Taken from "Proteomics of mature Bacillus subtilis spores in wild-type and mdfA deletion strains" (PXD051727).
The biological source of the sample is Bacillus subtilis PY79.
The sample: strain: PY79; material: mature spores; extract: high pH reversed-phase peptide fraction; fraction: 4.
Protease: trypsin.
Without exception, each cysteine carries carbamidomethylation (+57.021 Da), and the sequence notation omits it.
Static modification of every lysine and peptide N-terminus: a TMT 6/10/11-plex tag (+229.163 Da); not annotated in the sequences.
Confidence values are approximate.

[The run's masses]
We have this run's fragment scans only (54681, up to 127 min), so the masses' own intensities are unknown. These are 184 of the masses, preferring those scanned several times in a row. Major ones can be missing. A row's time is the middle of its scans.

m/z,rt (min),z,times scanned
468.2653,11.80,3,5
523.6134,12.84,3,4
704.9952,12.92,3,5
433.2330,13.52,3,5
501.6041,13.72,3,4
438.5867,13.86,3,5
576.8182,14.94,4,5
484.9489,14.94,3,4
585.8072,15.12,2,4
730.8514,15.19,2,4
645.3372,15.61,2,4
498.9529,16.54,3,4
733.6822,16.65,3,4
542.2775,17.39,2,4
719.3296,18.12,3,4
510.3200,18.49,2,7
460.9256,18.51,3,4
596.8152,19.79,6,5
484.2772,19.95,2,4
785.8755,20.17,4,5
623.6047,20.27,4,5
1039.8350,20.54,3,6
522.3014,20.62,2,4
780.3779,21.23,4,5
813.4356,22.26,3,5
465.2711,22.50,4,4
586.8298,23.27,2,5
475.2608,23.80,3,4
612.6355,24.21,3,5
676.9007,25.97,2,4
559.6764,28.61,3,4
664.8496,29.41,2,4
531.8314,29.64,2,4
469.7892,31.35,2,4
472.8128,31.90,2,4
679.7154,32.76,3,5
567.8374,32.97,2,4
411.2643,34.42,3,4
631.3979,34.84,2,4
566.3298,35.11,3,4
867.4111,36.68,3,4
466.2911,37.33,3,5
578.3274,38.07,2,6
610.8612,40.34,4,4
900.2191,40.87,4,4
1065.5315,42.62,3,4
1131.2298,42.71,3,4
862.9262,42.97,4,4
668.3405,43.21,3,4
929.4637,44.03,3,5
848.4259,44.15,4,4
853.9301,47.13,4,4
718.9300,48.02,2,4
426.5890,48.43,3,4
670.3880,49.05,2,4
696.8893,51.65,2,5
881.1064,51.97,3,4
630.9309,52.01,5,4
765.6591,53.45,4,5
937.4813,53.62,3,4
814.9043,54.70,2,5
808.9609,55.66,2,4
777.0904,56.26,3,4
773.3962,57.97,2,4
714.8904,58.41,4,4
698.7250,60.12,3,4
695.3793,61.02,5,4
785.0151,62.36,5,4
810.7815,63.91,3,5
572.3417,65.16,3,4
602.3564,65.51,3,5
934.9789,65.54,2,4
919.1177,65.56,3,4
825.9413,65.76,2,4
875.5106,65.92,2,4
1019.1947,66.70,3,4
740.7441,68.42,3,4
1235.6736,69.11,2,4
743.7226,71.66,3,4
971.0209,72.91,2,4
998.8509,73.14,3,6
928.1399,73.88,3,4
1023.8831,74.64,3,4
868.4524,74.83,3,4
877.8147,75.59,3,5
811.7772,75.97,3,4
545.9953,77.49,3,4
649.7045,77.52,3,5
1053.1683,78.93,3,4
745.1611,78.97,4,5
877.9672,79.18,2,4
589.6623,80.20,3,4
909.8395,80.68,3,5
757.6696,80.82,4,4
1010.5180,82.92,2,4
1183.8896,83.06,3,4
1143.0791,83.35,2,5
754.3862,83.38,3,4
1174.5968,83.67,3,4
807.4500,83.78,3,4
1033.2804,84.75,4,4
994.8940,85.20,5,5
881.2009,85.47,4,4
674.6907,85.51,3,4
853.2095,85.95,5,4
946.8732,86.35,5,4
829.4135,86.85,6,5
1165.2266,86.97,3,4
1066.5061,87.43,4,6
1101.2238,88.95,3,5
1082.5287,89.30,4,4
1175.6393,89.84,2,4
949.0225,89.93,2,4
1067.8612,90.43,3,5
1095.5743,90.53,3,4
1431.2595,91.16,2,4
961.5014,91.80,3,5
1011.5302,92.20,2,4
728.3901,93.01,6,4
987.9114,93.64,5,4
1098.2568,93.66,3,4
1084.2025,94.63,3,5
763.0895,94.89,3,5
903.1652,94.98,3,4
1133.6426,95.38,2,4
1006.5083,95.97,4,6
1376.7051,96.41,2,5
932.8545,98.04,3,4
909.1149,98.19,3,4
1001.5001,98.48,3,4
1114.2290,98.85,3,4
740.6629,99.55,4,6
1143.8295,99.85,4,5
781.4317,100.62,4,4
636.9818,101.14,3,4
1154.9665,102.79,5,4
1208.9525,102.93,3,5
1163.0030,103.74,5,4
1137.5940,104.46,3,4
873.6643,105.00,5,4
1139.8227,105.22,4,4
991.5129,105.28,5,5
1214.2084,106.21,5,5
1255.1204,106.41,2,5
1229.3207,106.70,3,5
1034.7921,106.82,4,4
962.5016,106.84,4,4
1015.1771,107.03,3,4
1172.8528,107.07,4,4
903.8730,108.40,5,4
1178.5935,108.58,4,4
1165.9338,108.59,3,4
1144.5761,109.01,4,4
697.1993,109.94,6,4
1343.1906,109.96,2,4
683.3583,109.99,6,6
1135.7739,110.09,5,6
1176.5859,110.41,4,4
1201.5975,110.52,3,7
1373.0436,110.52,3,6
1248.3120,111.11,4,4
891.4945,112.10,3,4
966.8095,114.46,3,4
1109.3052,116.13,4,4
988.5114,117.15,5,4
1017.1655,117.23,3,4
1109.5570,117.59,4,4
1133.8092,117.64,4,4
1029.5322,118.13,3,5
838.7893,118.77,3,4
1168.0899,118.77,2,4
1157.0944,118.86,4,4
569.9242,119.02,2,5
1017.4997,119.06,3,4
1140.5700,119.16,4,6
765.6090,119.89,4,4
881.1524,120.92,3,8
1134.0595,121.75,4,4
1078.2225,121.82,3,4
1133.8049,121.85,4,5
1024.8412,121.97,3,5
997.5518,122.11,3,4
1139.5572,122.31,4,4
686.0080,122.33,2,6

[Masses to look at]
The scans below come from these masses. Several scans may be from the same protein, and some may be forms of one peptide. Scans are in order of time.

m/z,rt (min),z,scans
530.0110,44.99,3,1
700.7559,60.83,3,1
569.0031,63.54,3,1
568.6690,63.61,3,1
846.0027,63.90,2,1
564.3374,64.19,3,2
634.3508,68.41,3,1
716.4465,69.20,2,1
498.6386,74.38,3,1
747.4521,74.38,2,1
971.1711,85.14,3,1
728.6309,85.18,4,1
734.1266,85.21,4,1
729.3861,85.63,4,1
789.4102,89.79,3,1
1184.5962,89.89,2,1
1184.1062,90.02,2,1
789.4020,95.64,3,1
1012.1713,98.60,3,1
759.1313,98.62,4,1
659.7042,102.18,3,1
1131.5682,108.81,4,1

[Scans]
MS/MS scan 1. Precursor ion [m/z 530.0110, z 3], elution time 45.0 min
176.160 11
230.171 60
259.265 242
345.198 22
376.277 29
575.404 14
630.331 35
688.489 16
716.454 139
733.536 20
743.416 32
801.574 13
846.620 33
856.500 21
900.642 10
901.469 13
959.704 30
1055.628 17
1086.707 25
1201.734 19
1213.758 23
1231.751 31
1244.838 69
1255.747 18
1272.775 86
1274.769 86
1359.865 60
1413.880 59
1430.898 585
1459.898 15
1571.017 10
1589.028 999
Marked peaks: {"whole tag": 230.171, "b1": 345.198, "y1": 376.277, "y2": 733.536, "y3": 846.620, "y4": 959.704}
Sequences that fit: {"DHFIIKK": "good, 90%"}
Protein: SDR family NAD(P)-dependent oxidoreductase (J5227_15640, A0A8I2B6D5)

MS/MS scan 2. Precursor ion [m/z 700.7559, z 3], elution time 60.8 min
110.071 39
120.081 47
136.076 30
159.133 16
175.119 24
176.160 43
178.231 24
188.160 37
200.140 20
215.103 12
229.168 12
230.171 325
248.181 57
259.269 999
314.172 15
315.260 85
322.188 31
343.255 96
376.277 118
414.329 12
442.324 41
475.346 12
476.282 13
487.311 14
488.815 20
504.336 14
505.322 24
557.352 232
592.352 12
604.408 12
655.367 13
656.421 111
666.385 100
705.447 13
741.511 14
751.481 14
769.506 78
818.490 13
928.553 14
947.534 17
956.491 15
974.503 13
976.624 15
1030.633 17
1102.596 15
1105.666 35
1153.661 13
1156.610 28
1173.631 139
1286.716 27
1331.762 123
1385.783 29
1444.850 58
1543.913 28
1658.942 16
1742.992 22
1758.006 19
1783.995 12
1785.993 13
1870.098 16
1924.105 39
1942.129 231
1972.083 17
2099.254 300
Marked peaks: {"whole tag": 230.171, "internal VDV": 314.172, "a1": 315.260, "b1": 343.255, "y1": 376.277, "a2": 414.329, "b2": 442.324, "y2-H2O": 487.311, "y4^2": 488.815, "y2": 505.322, "b3": 557.352, "b4": 656.421, "y7^2": 666.385, "a5": 741.511, "b5": 769.506, "internal PEENKE": 956.491, "y4": 976.624, "y5": 1105.666, "y7": 1331.762, "y8": 1444.850, "y9": 1543.913, "y10": 1658.942, "y11": 1758.006}
Sequences that fit: {"LVDVLPEENKEK": "firm, 99%"}
Protein: Uncharacterized protein YaaN (yaaN, P37535)

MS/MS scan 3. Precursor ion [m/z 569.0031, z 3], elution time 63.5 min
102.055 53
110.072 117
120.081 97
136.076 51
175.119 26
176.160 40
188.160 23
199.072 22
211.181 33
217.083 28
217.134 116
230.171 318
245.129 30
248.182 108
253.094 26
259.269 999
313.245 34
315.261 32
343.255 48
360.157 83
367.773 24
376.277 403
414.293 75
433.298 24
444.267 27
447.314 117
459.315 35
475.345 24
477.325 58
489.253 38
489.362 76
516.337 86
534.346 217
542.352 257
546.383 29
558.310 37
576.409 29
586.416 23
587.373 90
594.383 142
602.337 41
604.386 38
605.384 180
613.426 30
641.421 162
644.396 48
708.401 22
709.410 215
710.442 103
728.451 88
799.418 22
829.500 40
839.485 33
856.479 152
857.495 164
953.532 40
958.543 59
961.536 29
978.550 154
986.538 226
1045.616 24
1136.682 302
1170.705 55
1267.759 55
Marked peaks: {"immonium E": 102.055, "whole tag": 230.171, "a1": 315.261, "b1": 343.255, "y1": 376.277, "b2": 414.293, "y2-H2O": 459.315, "y2": 477.325, "y3-H2O": 516.337, "y3": 534.346, "b3": 542.352, "y4-H2O": 587.373, "y4": 605.384, "a4": 613.426, "b4": 641.421, "b5-H2O": 710.442, "b5": 728.451, "y6-H2O": 829.500, "b6-H2O": 839.485, "b6": 857.495, "y7-H2O": 958.543, "b7": 986.538}
Sequences that fit: {"LAQVSEEIAGTK picked at isotope +1": "firm, 99%"}
Protein: 4-hydroxy-3-methylbut-2-enyl diphosphate reductase (ispH, P54473)

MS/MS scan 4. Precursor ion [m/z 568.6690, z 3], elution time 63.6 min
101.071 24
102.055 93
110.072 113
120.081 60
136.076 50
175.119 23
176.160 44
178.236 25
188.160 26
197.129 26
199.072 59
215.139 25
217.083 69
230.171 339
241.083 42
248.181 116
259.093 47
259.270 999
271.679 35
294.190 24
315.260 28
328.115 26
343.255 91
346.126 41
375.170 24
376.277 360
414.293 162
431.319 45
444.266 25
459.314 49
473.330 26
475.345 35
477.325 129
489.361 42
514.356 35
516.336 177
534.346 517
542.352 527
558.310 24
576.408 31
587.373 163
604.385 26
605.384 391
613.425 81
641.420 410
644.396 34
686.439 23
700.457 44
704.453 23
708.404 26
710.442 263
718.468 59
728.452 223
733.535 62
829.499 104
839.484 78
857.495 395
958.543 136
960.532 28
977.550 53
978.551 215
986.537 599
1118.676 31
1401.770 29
Marked peaks: {"immonium Q": 101.071, "immonium E": 102.055, "internal SE-H2O": 199.072, "internal SE": 217.083, "whole tag": 230.171, "internal EE-H2O": 241.083, "internal EE": 259.093, "y4-H2O^2": 294.190, "a1": 315.260, "internal SEE-H2O": 328.115, "b1": 343.255, "internal SEE": 346.126, "y1": 376.277, "b2": 414.293, "y2-H2O": 459.314, "y2": 477.325, "a3": 514.356, "y3-H2O": 516.336, "y3": 534.346, "b3": 542.352, "y4-H2O": 587.373, "y4": 605.384, "a4": 613.425, "b4": 641.420, "y5-H2O": 700.457, "b5-H2O": 710.442, "y5": 718.468, "b5": 728.452, "y6-H2O": 829.499, "b6-H2O": 839.484, "b6": 857.495, "y7-H2O": 958.543, "b7": 986.537}
Sequences that fit: {"LAQVSEEIAGTK": "firm, 99%"}
Protein: 4-hydroxy-3-methylbut-2-enyl diphosphate reductase (ispH, P54473)

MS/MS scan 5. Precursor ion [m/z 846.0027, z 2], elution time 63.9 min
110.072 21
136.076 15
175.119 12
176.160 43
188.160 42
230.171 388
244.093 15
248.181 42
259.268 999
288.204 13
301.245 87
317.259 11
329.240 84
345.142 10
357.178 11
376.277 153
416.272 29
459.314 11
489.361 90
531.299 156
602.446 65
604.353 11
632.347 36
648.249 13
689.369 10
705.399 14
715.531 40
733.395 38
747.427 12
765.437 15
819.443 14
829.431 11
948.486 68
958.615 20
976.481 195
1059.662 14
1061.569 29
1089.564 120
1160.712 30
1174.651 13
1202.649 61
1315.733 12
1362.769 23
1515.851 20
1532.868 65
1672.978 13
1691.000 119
Marked peaks: {"whole tag": 230.171, "a1": 301.245, "b1": 329.240, "internal TNE": 345.142, "internal NEL": 357.178, "y1": 376.277, "b2": 416.272, "y2": 489.361, "b3": 531.299, "y3": 602.446, "a4": 604.353, "b4": 632.347, "a5": 705.399, "y4": 715.531, "b5": 733.395, "b6-H2O": 829.431, "a7": 948.486, "y6": 958.615, "b7": 976.481, "y7": 1059.662, "a8": 1061.569, "b8": 1089.564, "y8": 1160.712, "a9": 1174.651, "b9": 1202.649, "b10": 1315.733, "y10": 1362.769, "precursor": 1691.000}
Sequences that fit: {"VSDTTNELLLK": "firm, 99%"}
Protein: Uncharacterized protein YaaN (yaaN, P37535)

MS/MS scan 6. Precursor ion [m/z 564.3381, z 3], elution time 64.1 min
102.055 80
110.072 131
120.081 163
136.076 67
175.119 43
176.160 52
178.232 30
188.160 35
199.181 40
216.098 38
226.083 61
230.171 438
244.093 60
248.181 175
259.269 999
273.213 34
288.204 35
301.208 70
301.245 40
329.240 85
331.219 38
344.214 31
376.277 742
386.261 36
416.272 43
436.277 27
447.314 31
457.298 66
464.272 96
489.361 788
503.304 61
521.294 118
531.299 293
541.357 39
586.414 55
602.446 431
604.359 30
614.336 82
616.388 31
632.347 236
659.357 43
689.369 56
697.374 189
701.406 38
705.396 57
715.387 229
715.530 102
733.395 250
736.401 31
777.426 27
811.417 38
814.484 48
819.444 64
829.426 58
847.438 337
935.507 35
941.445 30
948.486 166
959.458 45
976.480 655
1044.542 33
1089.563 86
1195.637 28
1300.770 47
The same neutral mass as scan 5, at another charge and at about the same time. Recurring here: scan 5's b4, b5, b7, b8, y1, y2, y3 and y4.
Marked peaks: {"immonium E": 102.055, "internal TN": 216.098, "internal NE-H2O": 226.083, "whole tag": 230.171, "internal NE": 244.093, "a1": 301.245, "b1": 329.240, "y1": 376.277, "b2": 416.272, "y2": 489.361, "a3": 503.304, "b3": 531.299, "y3": 602.446, "b4-H2O": 614.336, "b4": 632.347, "a5": 705.396, "b5-H2O": 715.387, "y4": 715.530, "b5": 733.395, "a6": 819.444, "b6-H2O": 829.426, "b6": 847.438, "a7": 948.486, "b7-NH3": 959.458, "b7": 976.480, "b8": 1089.563}
Sequences that fit: {"VSDTTNELLLK": "firm, 99%"}
Protein: Uncharacterized protein YaaN (yaaN, P37535)

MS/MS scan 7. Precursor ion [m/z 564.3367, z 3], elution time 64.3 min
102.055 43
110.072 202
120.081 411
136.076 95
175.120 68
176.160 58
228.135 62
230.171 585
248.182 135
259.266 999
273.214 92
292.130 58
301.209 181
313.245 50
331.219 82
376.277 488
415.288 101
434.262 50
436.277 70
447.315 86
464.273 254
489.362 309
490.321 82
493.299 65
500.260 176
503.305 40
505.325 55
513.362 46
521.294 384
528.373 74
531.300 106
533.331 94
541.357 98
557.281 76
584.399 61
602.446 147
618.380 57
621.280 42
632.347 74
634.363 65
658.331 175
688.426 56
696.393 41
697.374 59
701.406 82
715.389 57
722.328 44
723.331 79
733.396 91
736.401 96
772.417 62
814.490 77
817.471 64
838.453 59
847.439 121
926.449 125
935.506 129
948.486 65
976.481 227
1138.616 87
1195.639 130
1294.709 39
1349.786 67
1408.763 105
The same neutral mass as scan 5, at another charge and at about the same time. Recurring here: that scan's b3, b4, b5, b7, y1, y2 and y3.
Marked peaks: {"immonium E": 102.055, "whole tag": 230.171, "y1": 376.277, "y2": 489.362, "a3": 503.305, "b3": 531.300, "y3": 602.446, "b4": 632.347, "b5-H2O": 715.389, "b5": 733.396, "b6": 847.439, "a7": 948.486, "b7": 976.481}
Sequences that fit: {"VSDTTNELLLK": "firm, 99%"}
Protein: Uncharacterized protein YaaN (yaaN, P37535)
Probable second peptide in the scan: TPIFEHTELFAR [z=3] - y1 175.120, b3 541.357, b4 688.426, y6 736.401, b5 817.471

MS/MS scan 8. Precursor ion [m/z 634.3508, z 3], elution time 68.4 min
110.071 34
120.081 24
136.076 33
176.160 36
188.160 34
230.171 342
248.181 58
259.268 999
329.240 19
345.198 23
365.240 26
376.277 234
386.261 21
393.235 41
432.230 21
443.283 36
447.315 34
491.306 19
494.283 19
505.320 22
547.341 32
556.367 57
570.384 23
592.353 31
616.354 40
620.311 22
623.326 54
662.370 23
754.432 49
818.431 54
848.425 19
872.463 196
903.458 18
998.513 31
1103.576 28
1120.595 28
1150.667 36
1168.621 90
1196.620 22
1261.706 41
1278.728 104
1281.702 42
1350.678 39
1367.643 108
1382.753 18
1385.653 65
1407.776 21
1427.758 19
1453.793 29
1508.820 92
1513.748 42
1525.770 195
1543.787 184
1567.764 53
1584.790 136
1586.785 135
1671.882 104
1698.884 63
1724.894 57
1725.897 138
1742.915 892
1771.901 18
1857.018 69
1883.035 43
Marked peaks: no ion series assigned
Sequences that fit: not identified

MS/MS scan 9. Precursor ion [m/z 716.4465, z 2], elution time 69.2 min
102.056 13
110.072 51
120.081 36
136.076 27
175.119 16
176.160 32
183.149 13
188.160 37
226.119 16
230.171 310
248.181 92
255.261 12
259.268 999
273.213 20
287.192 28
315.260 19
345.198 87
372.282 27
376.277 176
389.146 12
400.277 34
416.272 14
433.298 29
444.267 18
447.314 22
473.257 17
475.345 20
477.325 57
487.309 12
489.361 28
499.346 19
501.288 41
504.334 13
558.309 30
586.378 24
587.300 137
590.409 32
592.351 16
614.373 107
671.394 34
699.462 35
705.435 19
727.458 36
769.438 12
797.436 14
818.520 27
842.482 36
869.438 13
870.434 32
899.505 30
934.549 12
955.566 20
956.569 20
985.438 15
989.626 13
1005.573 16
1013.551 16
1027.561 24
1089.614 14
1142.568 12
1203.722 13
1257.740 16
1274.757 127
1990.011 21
Marked peaks: {"whole tag": 230.171, "b1": 287.192, "a2": 372.282, "y1": 376.277, "b2": 400.277, "y2": 489.361, "b3": 499.346, "a4": 586.378, "y3": 590.409, "b4": 614.373, "a5": 699.462, "y4": 705.435, "b5": 727.458, "y5": 818.520, "b6": 842.482}
Sequences that fit: {"GLVDIDTLK": "firm, 99%"}
Protein: Uncharacterized protein YaaN (yaaN, P37535)

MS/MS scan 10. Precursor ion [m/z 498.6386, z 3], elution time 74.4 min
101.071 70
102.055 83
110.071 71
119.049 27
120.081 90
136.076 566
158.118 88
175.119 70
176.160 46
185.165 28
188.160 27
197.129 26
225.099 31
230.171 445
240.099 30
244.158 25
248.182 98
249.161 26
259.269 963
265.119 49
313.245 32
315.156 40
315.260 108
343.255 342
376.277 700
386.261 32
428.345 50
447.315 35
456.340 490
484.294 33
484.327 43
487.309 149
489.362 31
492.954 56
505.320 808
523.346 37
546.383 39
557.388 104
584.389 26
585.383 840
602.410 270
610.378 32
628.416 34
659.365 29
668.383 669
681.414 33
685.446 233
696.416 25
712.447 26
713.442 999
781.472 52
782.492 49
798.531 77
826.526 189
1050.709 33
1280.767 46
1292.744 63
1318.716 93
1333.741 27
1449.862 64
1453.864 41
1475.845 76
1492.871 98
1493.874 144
Marked peaks: {"immonium Q": 101.071, "immonium E": 102.055, "immonium Y": 136.076, "whole tag": 230.171, "y2-H2O^2": 244.158, "a1": 315.260, "b1": 343.255, "y1": 376.277, "a2": 428.345, "b2": 456.340, "y2-H2O": 487.309, "y2": 505.320, "a3": 557.388, "b3": 585.383, "y3": 668.383, "a4": 685.446, "b4-NH3": 696.416, "b4": 713.442, "y4": 781.472, "a5": 798.531, "b5": 826.526}
Sequences that fit: {"LLEQLYEK": "firm, 99%"}
Protein: Uncharacterized protein YaaN (yaaN, P37535)

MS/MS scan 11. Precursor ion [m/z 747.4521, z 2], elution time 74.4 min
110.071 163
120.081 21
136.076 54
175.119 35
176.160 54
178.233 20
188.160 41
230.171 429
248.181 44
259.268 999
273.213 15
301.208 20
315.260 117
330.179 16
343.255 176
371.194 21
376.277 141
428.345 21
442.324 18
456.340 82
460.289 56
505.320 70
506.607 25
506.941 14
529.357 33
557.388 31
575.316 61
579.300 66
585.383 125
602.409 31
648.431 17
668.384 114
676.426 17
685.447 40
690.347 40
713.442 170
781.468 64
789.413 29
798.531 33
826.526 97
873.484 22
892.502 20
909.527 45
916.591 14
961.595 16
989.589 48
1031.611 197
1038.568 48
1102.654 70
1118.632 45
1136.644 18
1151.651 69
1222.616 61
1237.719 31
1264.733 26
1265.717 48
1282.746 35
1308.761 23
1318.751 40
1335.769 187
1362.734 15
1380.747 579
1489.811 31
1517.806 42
Same neutral mass as scan 10, in a different charge state and at about the same time. Shared peaks include scan 10's b2, b3, b4, b5, y1, y2, y3 and y4.
Marked peaks: {"immonium Y": 136.076, "whole tag": 230.171, "a1": 315.260, "b1": 343.255, "internal LEQ": 371.194, "y1": 376.277, "a2": 428.345, "b2": 456.340, "y2": 505.320, "a3": 557.388, "b3": 585.383, "y3": 668.384, "a4": 685.447, "b4": 713.442, "y4": 781.468, "a5": 798.531, "b5": 826.526, "y5-NH3": 892.502, "y5": 909.527, "a6": 961.595, "b6": 989.589, "y6": 1038.568, "b7": 1118.632, "y7": 1151.651}
Sequences that fit: {"LLEQLYEK": "firm, 99%"}
Protein: Uncharacterized protein YaaN (yaaN, P37535)

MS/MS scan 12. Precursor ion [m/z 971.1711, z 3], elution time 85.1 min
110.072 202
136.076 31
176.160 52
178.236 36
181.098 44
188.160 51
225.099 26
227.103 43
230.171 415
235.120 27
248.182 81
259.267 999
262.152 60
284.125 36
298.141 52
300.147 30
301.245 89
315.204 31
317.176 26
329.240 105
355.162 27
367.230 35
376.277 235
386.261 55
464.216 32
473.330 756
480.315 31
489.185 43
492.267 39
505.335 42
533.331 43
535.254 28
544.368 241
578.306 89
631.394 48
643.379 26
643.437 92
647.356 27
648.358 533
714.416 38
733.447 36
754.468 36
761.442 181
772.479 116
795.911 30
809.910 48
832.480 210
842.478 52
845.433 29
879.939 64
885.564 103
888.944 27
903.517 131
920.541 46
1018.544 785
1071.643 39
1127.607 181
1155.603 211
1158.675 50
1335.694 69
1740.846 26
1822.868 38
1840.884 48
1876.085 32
Marked peaks: {"immonium H": 110.072, "internal PE": 227.103, "whole tag": 230.171, "internal HP": 235.120, "internal GPE": 284.125, "internal PEA": 298.141, "a1": 301.245, "b1": 329.240, "internal GPEA": 355.162, "y1": 376.277, "b2": 386.261, "y2": 473.330, "a3": 505.335, "b3": 533.331, "y3": 544.368, "b9^2": 578.306, "y4": 643.437, "b4": 648.358, "a5": 733.447, "y5-H2O": 754.468, "b5": 761.442, "y5": 772.479, "b6": 832.480, "y6": 885.564, "b7": 903.517, "b8": 1018.544, "y7": 1071.643, "a9": 1127.607, "b9": 1155.603, "y8": 1158.675, "b11-CH4SO": 1335.694, "b16-H2O": 1822.868, "b16": 1840.884}
Sequences that fit: {"VGFDIAADHPM[+15.9949]GPEASWLEVAPK": "firm, 99%"}
Protein: Uncharacterized protein YetH (yetH, O31535)

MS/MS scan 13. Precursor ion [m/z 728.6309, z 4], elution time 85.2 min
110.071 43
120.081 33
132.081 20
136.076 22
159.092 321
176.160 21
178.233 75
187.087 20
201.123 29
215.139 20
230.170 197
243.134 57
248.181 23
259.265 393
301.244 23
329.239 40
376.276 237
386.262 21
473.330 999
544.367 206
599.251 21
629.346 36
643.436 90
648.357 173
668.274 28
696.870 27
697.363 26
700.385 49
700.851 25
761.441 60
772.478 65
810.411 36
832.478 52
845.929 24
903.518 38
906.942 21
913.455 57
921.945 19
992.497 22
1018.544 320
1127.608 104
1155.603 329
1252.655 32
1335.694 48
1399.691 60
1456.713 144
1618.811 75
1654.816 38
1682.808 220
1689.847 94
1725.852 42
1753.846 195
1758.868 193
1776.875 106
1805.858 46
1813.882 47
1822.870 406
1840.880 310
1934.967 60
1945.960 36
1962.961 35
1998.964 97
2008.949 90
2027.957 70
Same neutral mass as scan 12, at another charge and at about the same time. The peaks in common include that scan's b8, b9, b16, y1, y2, y3, y4 and y5.
Marked peaks: {"immonium H": 110.071, "immonium F": 120.081, "immonium W": 159.092, "internal LE-CO": 215.139, "whole tag": 230.170, "internal LE": 243.134, "a1": 301.244, "b1": 329.239, "y1": 376.276, "b2": 386.262, "y2": 473.330, "y3": 544.367, "internal PM[+15.9949]GPEA": 599.251, "y4": 643.436, "b4": 648.357, "b5": 761.441, "y5": 772.478, "b6": 832.478, "b7": 903.518, "b8": 1018.544, "a9": 1127.608, "b9": 1155.603, "b10": 1252.655, "b11-CH4SO": 1335.694, "b11": 1399.691, "b12": 1456.713, "b14-CH4SO": 1618.811, "a14": 1654.816, "b14": 1682.808, "b15-CH4SO": 1689.847, "a15": 1725.852, "b15": 1753.846, "b16-CH4SO": 1776.875, "b16-H2O": 1822.870, "b16": 1840.880, "b17-CH4SO": 1962.961, "b17-H2O": 2008.949}
Sequences that fit: {"VGFDIAADHPM[+15.9949]GPEASWLEVAPK": "firm, 99%"}
Protein: Uncharacterized protein YetH (yetH, O31535)

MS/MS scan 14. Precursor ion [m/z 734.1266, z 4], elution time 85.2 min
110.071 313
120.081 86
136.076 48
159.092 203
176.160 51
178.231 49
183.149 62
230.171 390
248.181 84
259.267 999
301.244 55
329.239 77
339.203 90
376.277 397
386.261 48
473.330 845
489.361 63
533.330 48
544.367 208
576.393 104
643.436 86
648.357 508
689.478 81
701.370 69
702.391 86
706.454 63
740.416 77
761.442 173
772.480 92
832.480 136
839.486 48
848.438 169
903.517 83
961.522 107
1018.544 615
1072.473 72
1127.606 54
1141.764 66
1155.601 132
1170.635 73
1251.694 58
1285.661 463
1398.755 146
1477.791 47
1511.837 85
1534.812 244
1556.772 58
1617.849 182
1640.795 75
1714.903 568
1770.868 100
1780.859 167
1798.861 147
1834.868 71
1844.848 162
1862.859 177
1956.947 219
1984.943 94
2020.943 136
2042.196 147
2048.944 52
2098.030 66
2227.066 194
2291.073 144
Relative to scan 13, the neutral mass is about 21.98 Da heavier. Recurring here: that scan's b7, b8, b9, y1, y2, y3, y4 and y5. Moved by the same mass: scan 13's b16 to 1862.859.
Marked peaks: {"immonium H": 110.071, "immonium F": 120.081, "immonium W": 159.092, "whole tag": 230.171, "a1": 301.244, "b1": 329.239, "y1": 376.277, "b2": 386.261, "y2": 473.330, "b3": 533.330, "y3": 544.367, "y4": 643.436, "b4": 648.357, "b5": 761.442, "y5": 772.480, "b6": 832.480, "b7": 903.517, "b8": 1018.544, "a9": 1127.606, "b9": 1155.601, "y11": 1477.791, "y12": 1534.812, "y13-CH4SO": 1617.849, "b14-CH4SO": 1640.795, "y14-CH4SO": 1714.903, "b16-CH4SO": 1798.861, "a16": 1834.868, "b16-H2O": 1844.848, "b16": 1862.859, "b17-CH4SO": 1984.943, "a17": 2020.943, "b17": 2048.944, "b18-CH4SO": 2098.030, "b19-CH4SO": 2227.066, "b19": 2291.073}
Sequences that fit: {"VGFDIAADHPM[+15.9949]GPEASWLEVAPK + a sodium ion in place of a proton (+21.982 Da) (site open)": "good, 90%"}
Protein: Uncharacterized protein YetH (yetH, O31535)

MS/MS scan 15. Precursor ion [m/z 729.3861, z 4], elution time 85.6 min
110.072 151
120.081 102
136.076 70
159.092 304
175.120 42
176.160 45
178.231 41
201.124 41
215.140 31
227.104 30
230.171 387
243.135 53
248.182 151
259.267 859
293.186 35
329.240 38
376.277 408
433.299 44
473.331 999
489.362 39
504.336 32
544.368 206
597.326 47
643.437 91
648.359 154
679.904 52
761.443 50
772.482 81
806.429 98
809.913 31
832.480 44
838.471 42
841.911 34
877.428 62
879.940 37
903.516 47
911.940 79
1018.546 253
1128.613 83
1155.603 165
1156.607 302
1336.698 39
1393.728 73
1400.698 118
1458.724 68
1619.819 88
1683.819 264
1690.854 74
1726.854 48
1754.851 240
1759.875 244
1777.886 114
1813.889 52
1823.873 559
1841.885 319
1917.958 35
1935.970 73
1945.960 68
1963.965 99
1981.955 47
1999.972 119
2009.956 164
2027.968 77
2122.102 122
Marked peaks: {"immonium H": 110.072, "immonium F": 120.081, "immonium W": 159.092, "whole tag": 230.171, "b1": 329.240, "y1": 376.277, "y2": 473.331, "y3": 544.368, "y4": 643.437, "b4": 648.359, "b5": 761.443, "y5": 772.482, "b6": 832.480, "b14^2": 841.911, "b15^2": 877.428, "b7": 903.516, "b16-H2O^2": 911.940, "b8": 1018.546, "b9": 1155.603, "b9 isotope": 1156.607}
Sequences that fit: {"VGFDIAADHPM[+15.9949]GPEASWLEVAPK picked at isotope +3": "firm, 98%"}
Protein: Uncharacterized protein YetH (yetH, O31535)

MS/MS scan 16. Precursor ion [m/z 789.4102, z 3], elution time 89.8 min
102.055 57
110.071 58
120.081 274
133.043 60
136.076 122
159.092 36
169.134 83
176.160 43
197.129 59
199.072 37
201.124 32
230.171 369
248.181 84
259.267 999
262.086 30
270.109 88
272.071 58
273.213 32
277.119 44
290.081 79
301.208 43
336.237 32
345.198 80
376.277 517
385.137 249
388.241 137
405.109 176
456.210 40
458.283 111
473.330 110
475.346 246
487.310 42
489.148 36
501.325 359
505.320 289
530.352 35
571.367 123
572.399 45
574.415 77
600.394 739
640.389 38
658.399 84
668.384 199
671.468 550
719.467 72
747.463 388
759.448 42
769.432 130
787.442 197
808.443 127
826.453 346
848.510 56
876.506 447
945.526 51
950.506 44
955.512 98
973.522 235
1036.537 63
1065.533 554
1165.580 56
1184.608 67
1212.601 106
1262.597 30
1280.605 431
Marked peaks: {"immonium E": 102.055, "immonium F": 120.081, "immonium C(cam)": 133.043, "immonium Y": 136.076, "internal SI": 201.124, "whole tag": 230.171, "internal EC-CO": 262.086, "internal EC-H2O": 272.071, "a1": 273.213, "internal FE": 277.119, "internal EC": 290.081, "b1": 301.208, "y1": 376.277, "b2": 388.241, "internal CED": 405.109, "a3": 473.330, "y2-H2O": 487.310, "b3": 501.325, "y2": 505.320, "a4": 572.399, "b4": 600.394, "y3": 668.384, "a5": 719.467, "b5": 747.463, "y4": 769.432, "y5-H2O": 808.443, "y5": 826.453, "a6": 848.510, "b6": 876.506, "y6-H2O": 955.512, "y6": 973.522, "b7": 1036.537, "b8": 1165.580, "y8-NH3": 1184.608, "b9-H2O": 1262.597, "b9": 1280.605}
Sequences that fit: {"ASIVFECEDIFGTYEK": "good, 90%"}
Protein: Uncharacterized protein YetH (yetH, O31535)
Probable second peptide in the scan: DLLSEYDFPGDDVPVVK [z=3] - b2 458.283, y2 475.346, b3 571.367, y3 574.415, b4 658.399, y4 671.468, b5 787.442, b6 950.506, b7 1065.533, b8 1212.601

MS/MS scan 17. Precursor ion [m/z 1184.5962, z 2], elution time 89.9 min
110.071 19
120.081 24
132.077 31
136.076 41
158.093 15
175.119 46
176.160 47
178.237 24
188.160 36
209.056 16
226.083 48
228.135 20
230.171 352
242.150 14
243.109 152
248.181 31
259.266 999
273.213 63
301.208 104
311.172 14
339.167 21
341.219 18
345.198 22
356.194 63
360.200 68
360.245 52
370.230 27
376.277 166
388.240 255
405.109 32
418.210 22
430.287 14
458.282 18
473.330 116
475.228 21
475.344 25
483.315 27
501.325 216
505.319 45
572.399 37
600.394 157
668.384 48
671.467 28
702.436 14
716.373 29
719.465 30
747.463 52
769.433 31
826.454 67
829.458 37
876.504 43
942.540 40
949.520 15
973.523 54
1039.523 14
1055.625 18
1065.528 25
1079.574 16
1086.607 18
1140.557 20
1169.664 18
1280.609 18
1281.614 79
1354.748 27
Marked peaks: {"immonium F": 120.081, "immonium Y": 136.076, "whole tag": 230.171, "a1": 273.213, "b1": 301.208, "a2": 360.245, "b2-H2O": 370.230, "y1": 376.277, "b2": 388.240, "internal CED": 405.109, "a3": 473.330, "b3-H2O": 483.315, "b3": 501.325, "y2": 505.319, "a4": 572.399, "b4": 600.394, "y3": 668.384, "a5": 719.465, "b5": 747.463, "y4": 769.433, "y5": 826.454, "b6": 876.504, "y6": 973.523, "y7": 1086.607, "b9": 1280.609, "b9 isotope": 1281.614}
Sequences that fit: {"ASIVFECEDIFGTYEK picked at isotope +2": "good, 90%"}
Protein: Uncharacterized protein YetH (yetH, O31535)

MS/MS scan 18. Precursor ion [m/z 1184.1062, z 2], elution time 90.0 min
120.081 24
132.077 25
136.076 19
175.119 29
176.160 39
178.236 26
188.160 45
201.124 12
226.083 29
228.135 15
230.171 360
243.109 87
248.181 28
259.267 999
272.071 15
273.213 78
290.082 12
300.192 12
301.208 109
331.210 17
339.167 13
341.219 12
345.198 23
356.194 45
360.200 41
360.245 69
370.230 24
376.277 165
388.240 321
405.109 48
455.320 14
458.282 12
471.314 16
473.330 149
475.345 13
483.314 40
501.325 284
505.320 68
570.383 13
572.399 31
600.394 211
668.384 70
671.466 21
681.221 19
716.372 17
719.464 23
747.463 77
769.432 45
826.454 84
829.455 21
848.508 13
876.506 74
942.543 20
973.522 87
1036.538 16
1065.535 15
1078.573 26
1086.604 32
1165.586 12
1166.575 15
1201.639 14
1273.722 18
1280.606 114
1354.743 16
Marked peaks: {"immonium F": 120.081, "immonium Y": 136.076, "internal SI": 201.124, "whole tag": 230.171, "internal EC-H2O": 272.071, "a1": 273.213, "internal EC": 290.082, "internal SIV": 300.192, "b1": 301.208, "a2": 360.245, "b2-H2O": 370.230, "y1": 376.277, "b2": 388.240, "internal CED": 405.109, "a3": 473.330, "b3-H2O": 483.314, "b3": 501.325, "y2": 505.320, "a4": 572.399, "b4": 600.394, "y3": 668.384, "a5": 719.464, "b5": 747.463, "y4": 769.432, "y5": 826.454, "a6": 848.508, "b6": 876.506, "y6": 973.522, "b7": 1036.538, "y7": 1086.604, "b8": 1165.586, "y8": 1201.639, "b9": 1280.606}
Sequences that fit: {"ASIVFECEDIFGTYEK picked at isotope +1": "firm, 99%"}
Protein: Uncharacterized protein YetH (yetH, O31535)

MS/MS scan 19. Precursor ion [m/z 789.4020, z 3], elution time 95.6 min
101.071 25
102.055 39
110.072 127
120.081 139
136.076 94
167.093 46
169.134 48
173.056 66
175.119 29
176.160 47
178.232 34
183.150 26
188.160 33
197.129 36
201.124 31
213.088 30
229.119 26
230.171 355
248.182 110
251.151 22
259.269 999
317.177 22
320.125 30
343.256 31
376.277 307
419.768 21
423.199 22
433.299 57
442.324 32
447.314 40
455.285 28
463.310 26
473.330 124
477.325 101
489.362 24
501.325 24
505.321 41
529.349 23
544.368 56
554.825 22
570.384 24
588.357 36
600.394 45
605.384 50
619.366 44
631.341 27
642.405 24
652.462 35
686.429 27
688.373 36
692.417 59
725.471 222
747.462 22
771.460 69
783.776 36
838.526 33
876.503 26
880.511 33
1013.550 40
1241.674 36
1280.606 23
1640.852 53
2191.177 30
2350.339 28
Same precursor as scan 16, but 6 min later. The peaks in common include scan 16's b3, b4, b5, b6, b9, y1 and y2.
Marked peaks: {"immonium E": 102.055, "immonium F": 120.081, "immonium Y": 136.076, "whole tag": 230.171, "y1": 376.277, "a3": 473.330, "b3": 501.325, "y2": 505.321, "b4": 600.394, "b5": 747.462, "b6": 876.503, "b9": 1280.606}
Sequences that fit: {"ASIVFECEDIFGTYEK": "good, 90%"}
Protein: Uncharacterized protein YetH (yetH, O31535)

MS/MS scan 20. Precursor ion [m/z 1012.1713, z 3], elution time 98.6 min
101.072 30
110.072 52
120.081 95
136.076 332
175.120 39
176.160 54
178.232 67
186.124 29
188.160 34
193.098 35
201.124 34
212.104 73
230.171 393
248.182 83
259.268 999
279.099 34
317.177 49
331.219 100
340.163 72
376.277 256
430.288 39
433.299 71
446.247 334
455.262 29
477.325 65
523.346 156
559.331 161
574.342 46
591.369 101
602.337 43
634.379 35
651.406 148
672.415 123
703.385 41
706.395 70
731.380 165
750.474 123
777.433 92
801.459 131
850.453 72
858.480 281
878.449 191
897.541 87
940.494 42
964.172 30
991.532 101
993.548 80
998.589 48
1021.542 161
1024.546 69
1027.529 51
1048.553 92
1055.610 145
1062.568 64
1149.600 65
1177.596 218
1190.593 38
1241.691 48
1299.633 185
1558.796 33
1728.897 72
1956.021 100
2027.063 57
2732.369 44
Marked peaks: {"immonium Q": 101.072, "immonium F": 120.081, "whole tag": 230.171, "b1": 331.219, "internal PNQ": 340.163, "y1": 376.277, "b2": 446.247, "y2": 523.346, "a4": 574.342, "b4": 602.337, "y3-NH3": 634.379, "y3": 651.406, "a5": 703.385, "b5": 731.380, "y4": 750.474, "a6": 850.453, "b6": 878.449, "y5": 897.541, "b7": 991.532, "y6": 998.589, "b8": 1048.553, "y7": 1055.610, "a9": 1149.600, "b9": 1177.596, "y8": 1241.691}
Sequences that fit: {"TN[+0.9840]GVEFLGEPNQM[+15.9949]EWGTFVQFK picked at isotope +1": "tentative, 55%", "TN[+0.9840]GVEFLGEPN[+0.9840]QM[+15.9949]EWGTFVQFK": "speculative, 25%", "TN[+0.9840]GVEFLGEPNQ[+0.9840]M[+15.9949]EWGTFVQFK": "speculative, 10%"}
Protein: Uncharacterized protein YetH (yetH, O31535)

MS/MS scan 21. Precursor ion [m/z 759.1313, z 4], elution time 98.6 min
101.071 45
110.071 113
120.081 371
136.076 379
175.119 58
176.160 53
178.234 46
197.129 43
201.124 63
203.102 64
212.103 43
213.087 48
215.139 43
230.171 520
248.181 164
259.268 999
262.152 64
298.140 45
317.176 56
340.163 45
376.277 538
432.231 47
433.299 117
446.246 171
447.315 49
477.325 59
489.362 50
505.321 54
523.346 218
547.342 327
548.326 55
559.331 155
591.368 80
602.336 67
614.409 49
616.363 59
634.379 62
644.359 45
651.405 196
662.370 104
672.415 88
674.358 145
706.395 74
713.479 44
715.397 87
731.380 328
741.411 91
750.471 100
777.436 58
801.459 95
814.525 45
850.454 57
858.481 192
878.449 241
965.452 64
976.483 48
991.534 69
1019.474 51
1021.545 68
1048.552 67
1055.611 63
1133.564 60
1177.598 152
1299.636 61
Marked peaks: {"immonium Q": 101.071, "immonium F": 120.081, "whole tag": 230.171, "internal PNQ": 340.163, "y1": 376.277, "b2": 446.246, "y2": 523.346, "b4": 602.336, "y3-NH3": 634.379, "y3": 651.405, "b5": 731.380, "y4": 750.471, "a6": 850.454, "b6": 878.449, "b7": 991.534, "b8": 1048.552, "y7": 1055.611, "b9": 1177.598}
Sequences that fit: {"TN[+0.9840]GVEFLGEPNQM[+15.9949]EWGTFVQFK": "fair, 80%", "TN[+0.9840]GVEFLGEPNQMEW[+15.9949]GTFVQFK": "speculative, 20%"}
Same sequence; the site is what is uncertain.
Protein: Uncharacterized protein YetH (yetH, O31535)

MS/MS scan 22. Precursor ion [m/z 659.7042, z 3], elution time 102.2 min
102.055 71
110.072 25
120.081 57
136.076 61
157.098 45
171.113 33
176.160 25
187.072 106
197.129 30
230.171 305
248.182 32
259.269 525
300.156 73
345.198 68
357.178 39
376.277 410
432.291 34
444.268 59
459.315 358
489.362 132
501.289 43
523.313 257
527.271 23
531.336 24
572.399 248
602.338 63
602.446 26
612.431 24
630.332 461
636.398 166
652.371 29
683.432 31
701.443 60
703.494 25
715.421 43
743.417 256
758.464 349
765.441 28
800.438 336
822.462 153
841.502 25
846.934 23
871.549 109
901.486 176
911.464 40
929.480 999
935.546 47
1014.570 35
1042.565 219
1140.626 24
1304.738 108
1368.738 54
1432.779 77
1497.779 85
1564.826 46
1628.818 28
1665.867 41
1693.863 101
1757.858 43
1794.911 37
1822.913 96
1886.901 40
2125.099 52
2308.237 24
Marked peaks: {"immonium E": 102.055, "internal VG": 157.098, "internal IG": 171.113, "internal GE": 187.072, "whole tag": 230.171, "internal GEI": 300.156, "b1": 345.198, "internal GEIG": 357.178, "y1": 376.277, "b2": 444.268, "y2-CH4SO": 459.315, "b3": 501.289, "y2": 523.313, "y3-CH4SO": 572.399, "a4": 602.338, "b4": 630.332, "y3": 636.398, "y4-CH4SO": 701.443, "a5": 715.421, "b5": 743.417, "y5-CH4SO": 758.464, "y4": 765.441, "b6": 800.438, "y5": 822.462, "y6-CH4SO": 871.549, "a7": 901.486, "b7-H2O": 911.464, "b7": 929.480, "y6": 935.546, "a8": 1014.570, "b8": 1042.565}
Sequences that fit: {"DVGEIGEILGELM[+15.9949]K": "firm, 99%"}
Protein: Uncharacterized protein YaaN (yaaN, P37535)

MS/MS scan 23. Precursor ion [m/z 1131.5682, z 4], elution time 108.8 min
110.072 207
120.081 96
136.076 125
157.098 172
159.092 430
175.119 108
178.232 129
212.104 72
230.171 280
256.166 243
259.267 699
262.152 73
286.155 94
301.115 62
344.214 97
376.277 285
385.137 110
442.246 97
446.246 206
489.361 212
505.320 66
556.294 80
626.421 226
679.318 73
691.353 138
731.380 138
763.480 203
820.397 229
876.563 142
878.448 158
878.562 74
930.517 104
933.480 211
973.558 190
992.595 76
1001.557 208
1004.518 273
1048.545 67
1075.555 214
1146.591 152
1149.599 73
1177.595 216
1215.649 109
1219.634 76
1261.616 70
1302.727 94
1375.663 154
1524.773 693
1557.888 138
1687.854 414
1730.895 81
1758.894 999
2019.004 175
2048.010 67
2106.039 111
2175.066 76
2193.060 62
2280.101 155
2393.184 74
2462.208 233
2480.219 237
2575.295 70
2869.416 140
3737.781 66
Marked peaks: {"immonium F": 120.081, "immonium W": 159.092, "whole tag": 230.171, "b2": 446.246, "y2": 505.320, "b5": 731.380, "b6": 878.448, "y5": 878.562, "b8": 1048.545, "a9": 1149.599, "b9": 1177.595}
Sequences that fit: {"TN[+0.9840]GVEFLGEPN[+0.9840]QM[+15.9949]EWGTFVQFKDEDGNVFLLKE": "speculative, 20%", "TN[+0.9840]GVEFLGEPNQM[+15.9949]EWGTFVQFKDEDGN[+0.9840]VFLLKE": "speculative, 20%", "TN[+0.9840]GVEFLGEPNQM[+15.9949]EWGTFVQFKDEDGNVFLLKE picked at isotope +1": "speculative, 10%", "TN[+0.9840]GVEFLGEPNQ[+0.9840]M[+15.9949]EWGTFVQFKDEDGNVFLLKE": "speculative, 5%", "other": "tentative, 45%"}
Protein: Uncharacterized protein YetH (yetH, O31535), if the peptide is right

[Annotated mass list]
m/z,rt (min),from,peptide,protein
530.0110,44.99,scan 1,DHFIIKK,SDR family NAD(P)-dependent oxidoreductase (A0A8I2B6D5)
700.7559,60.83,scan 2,LVDVLPEENKEK,yaaN
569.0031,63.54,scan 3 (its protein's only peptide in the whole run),LAQVSEEIAGTK picked at isotope +1,ispH (rests on one peptide)
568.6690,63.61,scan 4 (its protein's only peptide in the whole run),LAQVSEEIAGTK,ispH (rests on one peptide)
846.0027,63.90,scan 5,VSDTTNELLLK,yaaN
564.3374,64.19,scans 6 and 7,VSDTTNELLLK,yaaN
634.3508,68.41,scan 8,unknown,-
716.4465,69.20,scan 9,GLVDIDTLK,yaaN
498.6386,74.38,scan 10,LLEQLYEK,yaaN
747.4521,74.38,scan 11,LLEQLYEK,yaaN
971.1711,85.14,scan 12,VGFDIAADHPM[+15.9949]GPEASWLEVAPK,yetH
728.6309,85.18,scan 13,VGFDIAADHPM[+15.9949]GPEASWLEVAPK,yetH
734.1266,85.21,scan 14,"VGFDIAADHPM[+15.9949]GPEASWLEVAPK and a sodium ion in place of a proton (+21.982 Da), position not fixed by the fragments",yetH
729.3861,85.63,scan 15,VGFDIAADHPM[+15.9949]GPEASWLEVAPK picked at isotope +3,yetH
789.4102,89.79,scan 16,ASIVFECEDIFGTYEK,yetH
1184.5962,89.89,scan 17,ASIVFECEDIFGTYEK picked at isotope +2,yetH
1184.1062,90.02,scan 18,ASIVFECEDIFGTYEK picked at isotope +1,yetH
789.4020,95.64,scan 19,ASIVFECEDIFGTYEK,yetH
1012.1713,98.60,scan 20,TN[+0.9840]GVEFLGEPNQM[+15.9949]EWGTFVQFK picked at isotope +1 (modification uncertain),yetH
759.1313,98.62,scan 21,TN[+0.9840]GVEFLGEPNQM[+15.9949]EWGTFVQFK (site uncertain),yetH
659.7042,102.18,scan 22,DVGEIGEILGELM[+15.9949]K,yaaN
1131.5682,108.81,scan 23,TN[+0.9840]GVEFLGEPN[+0.9840]QM[+15.9949]EWGTFVQFKDEDGNVFLLKE (only a guess),"yetH, if the peptide is right"

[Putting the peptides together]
- Scans 2, 5, 6, 7, 9, 10, 11 and 22: 5 peptides of Uncharacterized protein YaaN (yaaN, P37535). These scans cover residues 39-50, 92-105, 168-175, 301-311 and 330-338 of its 386 residues.
- Scans 12, 13, 14, 15, 16, 17, 18, 19, 20 and 21: 3 peptides of Uncharacterized protein YetH (yetH, O31535). These scans cover residues 26-48, 70-85 and 88-109 of its 120 residues. Scan 23 may belong here too.